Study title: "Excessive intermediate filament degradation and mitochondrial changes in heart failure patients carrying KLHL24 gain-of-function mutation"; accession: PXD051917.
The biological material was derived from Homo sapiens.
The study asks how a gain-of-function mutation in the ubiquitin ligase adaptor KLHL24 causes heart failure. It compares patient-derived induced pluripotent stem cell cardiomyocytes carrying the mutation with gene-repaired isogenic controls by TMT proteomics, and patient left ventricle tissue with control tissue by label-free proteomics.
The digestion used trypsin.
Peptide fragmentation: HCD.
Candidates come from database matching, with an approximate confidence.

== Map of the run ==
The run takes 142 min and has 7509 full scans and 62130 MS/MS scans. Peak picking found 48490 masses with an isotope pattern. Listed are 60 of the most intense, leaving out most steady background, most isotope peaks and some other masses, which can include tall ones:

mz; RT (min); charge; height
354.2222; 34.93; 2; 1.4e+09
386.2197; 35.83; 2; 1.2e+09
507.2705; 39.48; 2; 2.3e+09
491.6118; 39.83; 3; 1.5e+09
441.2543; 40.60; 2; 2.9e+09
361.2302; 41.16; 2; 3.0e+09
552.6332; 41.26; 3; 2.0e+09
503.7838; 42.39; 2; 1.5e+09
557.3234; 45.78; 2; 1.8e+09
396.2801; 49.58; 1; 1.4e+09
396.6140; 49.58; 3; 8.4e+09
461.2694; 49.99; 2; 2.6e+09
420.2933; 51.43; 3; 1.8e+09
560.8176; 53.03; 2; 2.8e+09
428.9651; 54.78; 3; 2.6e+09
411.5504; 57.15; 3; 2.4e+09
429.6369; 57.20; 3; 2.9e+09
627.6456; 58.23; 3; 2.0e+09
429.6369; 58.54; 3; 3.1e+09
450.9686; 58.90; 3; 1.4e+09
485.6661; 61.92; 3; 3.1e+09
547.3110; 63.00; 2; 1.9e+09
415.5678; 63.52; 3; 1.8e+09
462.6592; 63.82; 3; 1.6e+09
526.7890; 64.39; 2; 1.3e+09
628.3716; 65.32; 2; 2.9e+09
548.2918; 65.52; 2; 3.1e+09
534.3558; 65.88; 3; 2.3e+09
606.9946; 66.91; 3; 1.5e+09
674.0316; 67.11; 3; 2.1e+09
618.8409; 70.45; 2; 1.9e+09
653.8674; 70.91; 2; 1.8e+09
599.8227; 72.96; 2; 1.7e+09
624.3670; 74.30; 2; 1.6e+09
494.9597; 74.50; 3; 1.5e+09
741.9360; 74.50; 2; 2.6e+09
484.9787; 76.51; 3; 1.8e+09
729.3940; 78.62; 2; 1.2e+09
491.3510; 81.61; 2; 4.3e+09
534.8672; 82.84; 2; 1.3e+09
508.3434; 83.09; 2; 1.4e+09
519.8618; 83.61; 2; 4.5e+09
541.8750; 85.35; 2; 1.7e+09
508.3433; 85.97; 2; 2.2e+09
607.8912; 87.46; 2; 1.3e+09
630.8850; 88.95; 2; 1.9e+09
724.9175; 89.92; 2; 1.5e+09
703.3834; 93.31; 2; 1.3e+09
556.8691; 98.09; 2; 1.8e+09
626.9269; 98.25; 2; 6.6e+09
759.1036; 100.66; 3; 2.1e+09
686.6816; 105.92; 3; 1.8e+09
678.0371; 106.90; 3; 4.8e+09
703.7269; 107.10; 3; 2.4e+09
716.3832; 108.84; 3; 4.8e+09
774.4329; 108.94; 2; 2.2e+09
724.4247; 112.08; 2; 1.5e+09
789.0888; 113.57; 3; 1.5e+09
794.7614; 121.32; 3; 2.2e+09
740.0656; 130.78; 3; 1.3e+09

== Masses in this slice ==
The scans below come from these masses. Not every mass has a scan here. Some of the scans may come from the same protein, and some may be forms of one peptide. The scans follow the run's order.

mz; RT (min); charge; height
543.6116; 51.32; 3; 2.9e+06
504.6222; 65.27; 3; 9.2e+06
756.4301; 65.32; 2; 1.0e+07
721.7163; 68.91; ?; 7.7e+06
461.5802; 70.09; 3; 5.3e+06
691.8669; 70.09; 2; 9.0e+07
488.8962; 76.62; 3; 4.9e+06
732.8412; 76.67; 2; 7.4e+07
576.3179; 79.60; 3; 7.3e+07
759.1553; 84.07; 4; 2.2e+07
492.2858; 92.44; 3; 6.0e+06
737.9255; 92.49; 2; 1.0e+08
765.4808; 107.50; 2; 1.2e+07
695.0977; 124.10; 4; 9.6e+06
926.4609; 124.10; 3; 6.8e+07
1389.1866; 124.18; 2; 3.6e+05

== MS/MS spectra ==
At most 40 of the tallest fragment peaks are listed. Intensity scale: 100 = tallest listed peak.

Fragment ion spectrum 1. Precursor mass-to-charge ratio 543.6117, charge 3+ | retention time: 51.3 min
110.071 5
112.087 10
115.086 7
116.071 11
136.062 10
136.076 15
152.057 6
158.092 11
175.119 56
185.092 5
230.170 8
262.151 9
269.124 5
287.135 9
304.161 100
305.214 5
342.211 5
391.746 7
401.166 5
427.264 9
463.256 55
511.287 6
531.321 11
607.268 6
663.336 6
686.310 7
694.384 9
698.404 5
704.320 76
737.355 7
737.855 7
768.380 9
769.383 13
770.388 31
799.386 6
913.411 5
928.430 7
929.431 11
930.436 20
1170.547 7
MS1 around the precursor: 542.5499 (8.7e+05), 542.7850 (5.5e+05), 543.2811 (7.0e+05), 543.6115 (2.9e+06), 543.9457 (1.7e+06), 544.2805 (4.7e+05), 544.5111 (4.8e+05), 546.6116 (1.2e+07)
Labelled peaks: 175.119 = y1 +R | 304.161 = y2 +E | 607.268 = y5 +STD | 704.320 = y6 +P | 463.256 = b5++ | 663.336 = b9++ | 158.092 = y1-NH3 | 287.135 = y2-NH3 | 686.310 = y6-H2O | 531.321 = b2-NH3 | 694.384 = b3-NH3 | 185.092 = internal PS | 401.166 = internal DPST | 112.087 = R-NH3 immonium | 136.076 = Y immonium | 305.214 = cleaved tag
Candidates:
  (+304.21)-RSYVDPSTDER - likely
Source protein: Plectin (PLEC, Q15149), if the peptide is right

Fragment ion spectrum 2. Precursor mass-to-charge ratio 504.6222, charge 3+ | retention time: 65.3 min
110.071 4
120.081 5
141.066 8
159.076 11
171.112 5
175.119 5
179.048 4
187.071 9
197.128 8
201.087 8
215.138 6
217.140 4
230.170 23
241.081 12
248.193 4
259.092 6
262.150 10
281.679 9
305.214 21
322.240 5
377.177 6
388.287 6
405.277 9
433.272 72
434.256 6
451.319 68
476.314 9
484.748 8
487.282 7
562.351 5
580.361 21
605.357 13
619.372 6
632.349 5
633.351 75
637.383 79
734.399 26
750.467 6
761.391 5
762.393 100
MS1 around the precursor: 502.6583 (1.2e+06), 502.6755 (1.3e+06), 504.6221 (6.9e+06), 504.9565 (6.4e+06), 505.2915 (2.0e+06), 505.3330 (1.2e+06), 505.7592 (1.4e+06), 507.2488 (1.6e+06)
Labelled peaks: 451.319 = y1 +K(+304.21) | 580.361 = y2 +E | 637.383 = y3 +G | 750.467 = y4 +I | 433.272 = b1 +(+304.21)-Q | 633.351 = b3 +AE | 762.393 = b4 +E | 562.351 = y2-H2O | 281.679 = y2-H2O++ | 619.372 = y3-H2O | 487.282 = b2-NH3 | 405.277 = a1 | 476.314 = a2 | 605.357 = a3 | 734.399 = a4 | 159.076 = internal GE-CO | 171.112 = internal IG | 187.071 = internal GE | 201.087 = internal AE | 241.081 = internal EE-H2O | 259.092 = internal EE | 305.214 = cleaved tag
Candidates:
  (+304.21)-QAEEIGEK(+304.21) - confident
Source protein: Plectin (PLEC, Q15149)

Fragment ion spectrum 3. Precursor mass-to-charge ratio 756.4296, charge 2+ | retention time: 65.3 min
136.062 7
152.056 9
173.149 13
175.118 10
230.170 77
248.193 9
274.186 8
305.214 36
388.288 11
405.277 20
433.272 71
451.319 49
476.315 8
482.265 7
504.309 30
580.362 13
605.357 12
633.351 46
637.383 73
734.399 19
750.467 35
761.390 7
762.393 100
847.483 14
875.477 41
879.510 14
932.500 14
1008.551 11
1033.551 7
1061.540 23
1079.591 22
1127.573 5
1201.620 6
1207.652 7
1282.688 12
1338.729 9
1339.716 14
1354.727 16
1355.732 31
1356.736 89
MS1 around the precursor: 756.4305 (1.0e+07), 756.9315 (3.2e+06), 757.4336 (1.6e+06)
Same neutral mass as scan 2, in a different charge state and at about the same time. The peaks in common include that scan's b1, b3, b4, y1, y2, y3 and y4.
Labelled peaks: 451.319 = y1 +K(+304.21) | 580.362 = y2 +E | 637.383 = y3 +G | 750.467 = y4 +I | 879.510 = y5 +E | 1008.551 = y6 +E | 1079.591 = y7 +A | 433.272 = b1 +(+304.21)-Q | 504.309 = b2 +A | 633.351 = b3 +E | 762.393 = b4 +E | 875.477 = b5 +I | 932.500 = b6 +G | 1061.540 = b7 +E | 405.277 = a1 | 476.315 = a2 | 605.357 = a3 | 734.399 = a4 | 847.483 = a5 | 1033.551 = a7 | 305.214 = cleaved tag
Candidates:
  (+304.21)-QAEEIGEK(+304.21) - confident
Source protein: Plectin (PLEC, Q15149)

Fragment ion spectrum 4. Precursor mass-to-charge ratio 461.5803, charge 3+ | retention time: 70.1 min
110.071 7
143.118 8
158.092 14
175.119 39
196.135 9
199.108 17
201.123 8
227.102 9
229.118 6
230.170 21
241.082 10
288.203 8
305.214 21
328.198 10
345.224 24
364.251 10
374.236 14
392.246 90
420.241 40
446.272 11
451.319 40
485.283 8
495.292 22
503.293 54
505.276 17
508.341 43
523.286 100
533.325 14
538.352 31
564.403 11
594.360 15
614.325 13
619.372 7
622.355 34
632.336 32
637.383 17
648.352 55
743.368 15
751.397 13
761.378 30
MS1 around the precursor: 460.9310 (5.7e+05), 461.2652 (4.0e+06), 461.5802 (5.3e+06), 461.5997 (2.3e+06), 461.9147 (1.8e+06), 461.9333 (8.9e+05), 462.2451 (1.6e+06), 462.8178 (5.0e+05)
Labelled peaks: 175.119 = y1 +R | 288.203 = y2 +L | 345.224 = y3 +G | 446.272 = y4 +T | 503.293 = y5 +G | 632.336 = y6 +E | 761.378 = y7 +E | 392.246 = b1 +(+304.21)-S | 523.286 = b2 +M | 622.355 = b3 +V | 751.397 = b4 +E | 158.092 = y1-NH3 | 328.198 = y3-NH3 | 485.283 = y5-H2O | 614.325 = y6-H2O | 743.368 = y7-H2O | 505.276 = b2-H2O | 364.251 = a1 | 495.292 = a2 | 594.360 = a3 | 201.123 = internal VE-CO | 229.118 = internal VE | 305.214 = cleaved tag
Candidates:
  (+304.21)-SMVEEGTGLR - confident
Source protein: Plectin (PLEC, Q15149)

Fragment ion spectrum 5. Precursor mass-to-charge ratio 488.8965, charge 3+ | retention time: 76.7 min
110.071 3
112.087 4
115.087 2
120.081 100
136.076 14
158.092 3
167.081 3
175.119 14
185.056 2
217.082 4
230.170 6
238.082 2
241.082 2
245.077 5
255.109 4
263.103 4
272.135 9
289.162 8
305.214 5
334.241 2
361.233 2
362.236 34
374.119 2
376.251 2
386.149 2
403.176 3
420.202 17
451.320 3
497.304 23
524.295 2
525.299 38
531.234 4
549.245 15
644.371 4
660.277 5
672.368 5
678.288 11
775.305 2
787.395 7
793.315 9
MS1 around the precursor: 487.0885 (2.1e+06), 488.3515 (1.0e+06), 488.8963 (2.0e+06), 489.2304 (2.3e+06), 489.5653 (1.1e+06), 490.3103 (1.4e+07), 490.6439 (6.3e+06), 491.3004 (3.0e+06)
Labelled peaks: 175.119 = y1 +R | 289.162 = y2 +N | 420.202 = y3 +M | 549.245 = y4 +E | 678.288 = y5 +E | 793.315 = y6 +D | 362.236 = b1 +(+304.21)-G | 525.299 = b2 +Y | 672.368 = b3 +F | 787.395 = b4 +D | 158.092 = y1-NH3 | 272.135 = y2-NH3 | 403.176 = y3-NH3 | 531.234 = y4-H2O | 660.277 = y5-H2O | 775.305 = y6-H2O | 334.241 = a1 | 497.304 = a2 | 644.371 = a3 | 217.082 = internal DE-CO | 245.077 = internal DE | 263.103 = internal FD | 374.119 = internal DEE | 112.087 = R-NH3 immonium | 120.081 = F immonium | 136.076 = Y immonium | 305.214 = cleaved tag
Candidates:
  (+304.21)-GYFDEEMNR - confident
Source protein: Plectin (PLEC, Q15149) (or a close relative)

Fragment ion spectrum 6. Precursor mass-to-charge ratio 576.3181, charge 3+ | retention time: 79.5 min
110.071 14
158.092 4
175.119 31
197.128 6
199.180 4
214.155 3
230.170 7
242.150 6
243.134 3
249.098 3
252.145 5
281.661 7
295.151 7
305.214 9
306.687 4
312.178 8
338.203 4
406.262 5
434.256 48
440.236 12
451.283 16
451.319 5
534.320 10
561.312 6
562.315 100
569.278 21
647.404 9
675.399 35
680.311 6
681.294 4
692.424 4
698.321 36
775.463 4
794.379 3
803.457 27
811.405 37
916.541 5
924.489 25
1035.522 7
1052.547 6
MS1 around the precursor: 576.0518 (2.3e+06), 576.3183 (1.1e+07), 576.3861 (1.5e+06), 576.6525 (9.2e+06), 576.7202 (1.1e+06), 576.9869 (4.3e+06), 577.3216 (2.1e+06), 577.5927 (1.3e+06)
Labelled peaks: 175.119 = y1 +R | 312.178 = y2 +H | 440.236 = y3 +Q | 569.278 = y4 +E | 698.321 = y5 +E | 811.405 = y6 +L | 924.489 = y7 +L | 1052.547 = y8 +Q | 434.256 = b1 +(+304.21)-E | 562.315 = b2 +Q | 675.399 = b3 +L | 803.457 = b4 +Q | 916.541 = b5 +L | 158.092 = y1-NH3 | 295.151 = y2-NH3 | 680.311 = y5-H2O | 681.294 = y5-NH3 | 794.379 = y6-NH3 | 1035.522 = y8-NH3 | 406.262 = a1 | 534.320 = a2 | 647.404 = a3 | 775.463 = a4 | 214.155 = internal QL-CO | 242.150 = internal QL | 243.134 = internal LE | 110.071 = H immonium | 305.214 = cleaved tag
Candidates:
  (+304.21)-EQLQLLEEQHR - confident
Source protein: Plectin (PLEC, Q15149)

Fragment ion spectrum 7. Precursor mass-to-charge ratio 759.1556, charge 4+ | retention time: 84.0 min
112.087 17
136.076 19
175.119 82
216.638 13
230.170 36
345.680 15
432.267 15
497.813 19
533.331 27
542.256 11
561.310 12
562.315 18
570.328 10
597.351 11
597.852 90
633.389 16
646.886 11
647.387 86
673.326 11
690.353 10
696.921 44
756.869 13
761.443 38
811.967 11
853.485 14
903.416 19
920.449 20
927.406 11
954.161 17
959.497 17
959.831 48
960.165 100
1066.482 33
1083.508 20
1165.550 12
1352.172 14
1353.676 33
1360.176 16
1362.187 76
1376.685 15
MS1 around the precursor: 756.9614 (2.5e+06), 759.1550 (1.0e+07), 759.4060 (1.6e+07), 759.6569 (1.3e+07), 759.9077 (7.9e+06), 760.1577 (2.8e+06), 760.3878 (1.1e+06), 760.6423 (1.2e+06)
Labelled peaks: 175.119 = y1 +R | 432.267 = y3 +TR | 216.638 = y3++ | 561.310 = y4 +E | 690.353 = y5 +E | 345.680 = y5++ | 920.449 = y7 +TE | 1083.508 = y8 +Y | 542.256 = y8++ | 756.869 = y12++ | 562.315 = b3 +(+304.21)-GAE | 497.813 = b4++ +K(+304.21) | 533.331 = b5++ +A | 597.852 = b6++ +E | 647.387 = b7++ +V | 696.921 = b8++ +V | 761.443 = b9++ +E | 811.967 = b10++ +T | 673.326 = y5-NH3 | 903.416 = y7-NH3 | 1066.482 = y8-NH3 | 1165.550 = y9-NH3 | 853.485 = b11-H2O++ | 633.389 = internal AEK(+304.21) | 112.087 = R-NH3 immonium | 136.076 = Y immonium
Candidates:
  (+304.21)-GAEK(+304.21)AEVVETTQVYTEEETRR - confident
Source protein: Plectin (PLEC, Q15149)

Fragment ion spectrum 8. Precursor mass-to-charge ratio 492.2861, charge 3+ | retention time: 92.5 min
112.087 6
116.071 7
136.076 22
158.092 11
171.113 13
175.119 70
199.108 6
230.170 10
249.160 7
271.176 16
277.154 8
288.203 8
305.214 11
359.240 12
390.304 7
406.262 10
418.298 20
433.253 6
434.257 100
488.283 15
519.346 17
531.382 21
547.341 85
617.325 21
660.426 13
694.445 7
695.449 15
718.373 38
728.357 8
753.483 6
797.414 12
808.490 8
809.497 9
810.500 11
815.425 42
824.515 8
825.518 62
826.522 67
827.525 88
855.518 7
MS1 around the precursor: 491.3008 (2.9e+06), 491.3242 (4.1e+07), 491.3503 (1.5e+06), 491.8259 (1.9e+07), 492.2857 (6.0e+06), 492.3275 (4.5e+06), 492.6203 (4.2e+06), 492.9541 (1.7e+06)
Labelled peaks: 175.119 = y1 +R | 288.203 = y2 +L | 359.240 = y3 +A | 488.283 = y4 +E | 617.325 = y5 +E | 718.373 = y6 +T | 815.425 = y7 +P | 434.257 = b1 +(+304.21)-E | 547.341 = b2 +L | 660.426 = b3 +I | 158.092 = y1-NH3 | 271.176 = y2-NH3 | 797.414 = y7-H2O | 406.262 = a1 | 519.346 = a2 | 171.113 = internal PT-CO | 199.108 = internal PT | 112.087 = R-NH3 immonium | 305.214 = cleaved tag
Candidates:
  (+304.21)-ELIPTEEALR - confident
Source protein: Plectin (PLEC, Q15149)

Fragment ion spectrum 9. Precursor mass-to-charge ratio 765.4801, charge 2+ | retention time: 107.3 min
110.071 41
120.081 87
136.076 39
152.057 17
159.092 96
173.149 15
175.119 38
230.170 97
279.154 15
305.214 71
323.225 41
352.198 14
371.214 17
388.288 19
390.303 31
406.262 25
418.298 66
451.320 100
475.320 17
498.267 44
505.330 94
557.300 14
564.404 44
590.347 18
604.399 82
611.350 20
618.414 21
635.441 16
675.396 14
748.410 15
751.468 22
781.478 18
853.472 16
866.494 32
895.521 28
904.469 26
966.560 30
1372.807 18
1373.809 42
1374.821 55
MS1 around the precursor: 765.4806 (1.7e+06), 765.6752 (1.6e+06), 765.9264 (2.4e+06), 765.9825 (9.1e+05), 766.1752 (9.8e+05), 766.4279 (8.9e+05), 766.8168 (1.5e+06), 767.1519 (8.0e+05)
Labelled peaks: 451.320 = y1 +K(+304.21) | 564.404 = y2 +L | 635.441 = y3 +A | 418.298 = b1 +(+304.21)-L | 505.330 = b2 +S | 618.414 = b3 +I | 781.478 = b4 +Y | 895.521 = b5 +N | 966.560 = b6 +A | 390.303 = a1 | 136.076 = Y immonium | 305.214 = cleaved tag
Candidates:
  (+304.21)-LSIYNALK(+304.21) - confident
Source protein: Plectin (PLEC, Q15149)

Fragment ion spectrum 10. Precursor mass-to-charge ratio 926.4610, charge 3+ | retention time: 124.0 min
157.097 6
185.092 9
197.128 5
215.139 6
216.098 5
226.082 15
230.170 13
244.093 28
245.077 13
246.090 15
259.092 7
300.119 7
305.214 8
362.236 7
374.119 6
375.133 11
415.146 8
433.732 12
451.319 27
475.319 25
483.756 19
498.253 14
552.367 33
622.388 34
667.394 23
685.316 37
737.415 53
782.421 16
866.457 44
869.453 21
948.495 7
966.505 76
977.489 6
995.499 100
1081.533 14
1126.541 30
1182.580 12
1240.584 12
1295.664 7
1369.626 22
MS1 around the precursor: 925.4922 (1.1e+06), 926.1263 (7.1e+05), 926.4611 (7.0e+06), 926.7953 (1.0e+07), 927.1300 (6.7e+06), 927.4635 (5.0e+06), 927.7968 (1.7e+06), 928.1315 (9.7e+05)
Labelled peaks: 451.319 = y1 +K(+304.21) | 552.367 = y2 +T | 667.394 = y3 +D | 782.421 = y4 +D | 869.453 = y5 +S | 966.505 = y6 +P | 483.756 = y6++ | 1081.533 = y7 +D | 1182.580 = y8 +T | 1295.664 = y9 +L | 362.236 = b1 +(+304.21)-G | 475.319 = b2 +L | 622.388 = b3 +F | 737.415 = b4 +D | 866.457 = b5 +E | 995.499 = b6 +E | 1126.541 = b7 +M | 1240.584 = b8 +N | 1369.626 = b9 +E | 948.495 = y6-H2O | 977.489 = b6-H2O | 157.097 = internal PS-CO | 185.092 = internal PS | 197.128 = internal LT-H2O | 215.139 = internal LT | 216.098 = internal NE-CO | 226.082 = internal NE-H2O | 244.093 = internal NE | 245.077 = internal DE | 246.090 = internal MN | 259.092 = internal EE | 300.119 = internal DPS | 374.119 = internal DEE | 375.133 = internal EMN | 415.146 = internal DPSD | 305.214 = cleaved tag
Candidates:
  (+304.21)-GLFDEEMNEILTDPSDDTK(+304.21) - confident
Source protein: Plectin (PLEC, Q15149)

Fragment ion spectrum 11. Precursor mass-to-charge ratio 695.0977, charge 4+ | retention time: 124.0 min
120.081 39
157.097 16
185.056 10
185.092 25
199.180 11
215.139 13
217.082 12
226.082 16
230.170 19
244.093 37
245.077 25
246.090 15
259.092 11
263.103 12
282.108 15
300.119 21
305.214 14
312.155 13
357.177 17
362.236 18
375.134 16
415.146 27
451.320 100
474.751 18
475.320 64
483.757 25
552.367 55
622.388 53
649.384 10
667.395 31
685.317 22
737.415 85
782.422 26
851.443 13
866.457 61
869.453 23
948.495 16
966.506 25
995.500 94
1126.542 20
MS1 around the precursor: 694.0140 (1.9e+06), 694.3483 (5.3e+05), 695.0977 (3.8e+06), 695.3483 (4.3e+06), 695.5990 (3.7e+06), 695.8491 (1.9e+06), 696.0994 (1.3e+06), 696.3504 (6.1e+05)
The same neutral mass as scan 10, at another charge and at about the same time. The peaks in common include scan 10's b7, y1, y2, y3, y4, y5, y6 and y6++.
Labelled peaks: 451.320 = y1 +K(+304.21) | 552.367 = y2 +T | 667.395 = y3 +D | 782.422 = y4 +D | 869.453 = y5 +S | 966.506 = y6 +P | 483.757 = y6++ | 362.236 = b1 +(+304.21)-G | 475.320 = b2 +L | 622.388 = b3 +F | 737.415 = b4 +D | 866.457 = b5 +E | 995.500 = b6 +E | 1126.542 = b7 +M | 649.384 = y3-H2O | 851.443 = y5-H2O | 948.495 = y6-H2O | 474.751 = y6-H2O++ | 157.097 = internal PS-CO | 185.092 = internal PS | 215.139 = internal LT | 217.082 = internal TD | 226.082 = internal NE-H2O | 244.093 = internal NE | 245.077 = internal DE | 246.090 = internal MN | 259.092 = internal EE | 263.103 = internal FD | 282.108 = internal DPS-H2O | 300.119 = internal DPS | 357.177 = internal NEI | 375.134 = internal EMN | 415.146 = internal DPSD | 120.081 = F immonium | 305.214 = cleaved tag
Candidates:
  (+304.21)-GLFDEEMNEILTDPSDDTK(+304.21) - confident
Source protein: Plectin (PLEC, Q15149)

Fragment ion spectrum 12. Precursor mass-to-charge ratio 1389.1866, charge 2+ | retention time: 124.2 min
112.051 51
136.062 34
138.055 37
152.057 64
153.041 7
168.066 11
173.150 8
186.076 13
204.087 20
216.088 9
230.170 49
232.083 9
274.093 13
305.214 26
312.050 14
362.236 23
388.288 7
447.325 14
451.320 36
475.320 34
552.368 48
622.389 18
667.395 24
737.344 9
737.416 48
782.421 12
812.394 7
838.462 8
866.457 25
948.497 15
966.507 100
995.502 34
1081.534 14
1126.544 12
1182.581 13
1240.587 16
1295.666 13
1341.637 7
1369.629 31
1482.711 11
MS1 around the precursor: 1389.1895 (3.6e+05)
The same neutral mass as scan 10, at another charge and at about the same time. Shared peaks include scan 10's y1, y2, y3, y4, y6, y7, y8 and y9.
Labelled peaks: 451.320 = y1 +K(+304.21) | 552.368 = y2 +T | 667.395 = y3 +D | 782.421 = y4 +D | 966.507 = y6 +PS | 1081.534 = y7 +D | 1182.581 = y8 +T | 1295.666 = y9 +L | 362.236 = b1 +(+304.21)-G | 475.320 = b2 +L | 622.389 = b3 +F | 737.416 = b4 +D | 866.457 = b5 +E | 995.502 = b6 +E | 1126.544 = b7 +M | 1240.587 = b8 +N | 1369.629 = b9 +E | 1482.711 = b10 +I | 948.497 = y6-H2O | 447.325 = a2 | 838.462 = a5 | 1341.637 = a9 | 305.214 = cleaved tag
Candidates:
  (+304.21)-GLFDEEMNEILTDPSDDTK(+304.21) - confident
Source protein: Plectin (PLEC, Q15149)

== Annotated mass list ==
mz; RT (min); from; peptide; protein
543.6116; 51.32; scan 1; (+304.21)-RSYVDPSTDER (uncertain); PLEC, if the peptide is right
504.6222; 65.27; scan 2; (+304.21)-QAEEIGEK(+304.21); PLEC
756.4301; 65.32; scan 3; (+304.21)-QAEEIGEK(+304.21); PLEC
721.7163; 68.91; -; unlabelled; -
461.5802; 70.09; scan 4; (+304.21)-SMVEEGTGLR; PLEC
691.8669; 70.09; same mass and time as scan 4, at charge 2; (+304.21)-SMVEEGTGLR; PLEC
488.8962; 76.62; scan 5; (+304.21)-GYFDEEMNR; PLEC (or a close relative)
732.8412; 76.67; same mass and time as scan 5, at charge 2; (+304.21)-GYFDEEMNR; PLEC (or a close relative)
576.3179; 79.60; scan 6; (+304.21)-EQLQLLEEQHR; PLEC
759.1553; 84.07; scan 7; (+304.21)-GAEK(+304.21)AEVVETTQVYTEEETRR; PLEC
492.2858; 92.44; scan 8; (+304.21)-ELIPTEEALR; PLEC
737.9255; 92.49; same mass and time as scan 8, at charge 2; (+304.21)-ELIPTEEALR; PLEC
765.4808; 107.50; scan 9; (+304.21)-LSIYNALK(+304.21); PLEC
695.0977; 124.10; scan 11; (+304.21)-GLFDEEMNEILTDPSDDTK(+304.21); PLEC
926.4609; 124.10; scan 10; (+304.21)-GLFDEEMNEILTDPSDDTK(+304.21); PLEC
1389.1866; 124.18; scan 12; (+304.21)-GLFDEEMNEILTDPSDDTK(+304.21); PLEC

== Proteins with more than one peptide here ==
- Scans 2, 3, 4, 5, 6, 7, 8, 9, 10, 11 and 12: 8 peptides of Plectin (PLEC, Q15149). These scans cover residues 2546-2553, 2733-2743, 2970-2978, 3175-3182, 3682-3702, 3926-3935, 4207-4225 and 4590-4599 of its 4684 residues. 1 of the peptides could also come from a close relative. Scan 1 may belong here too.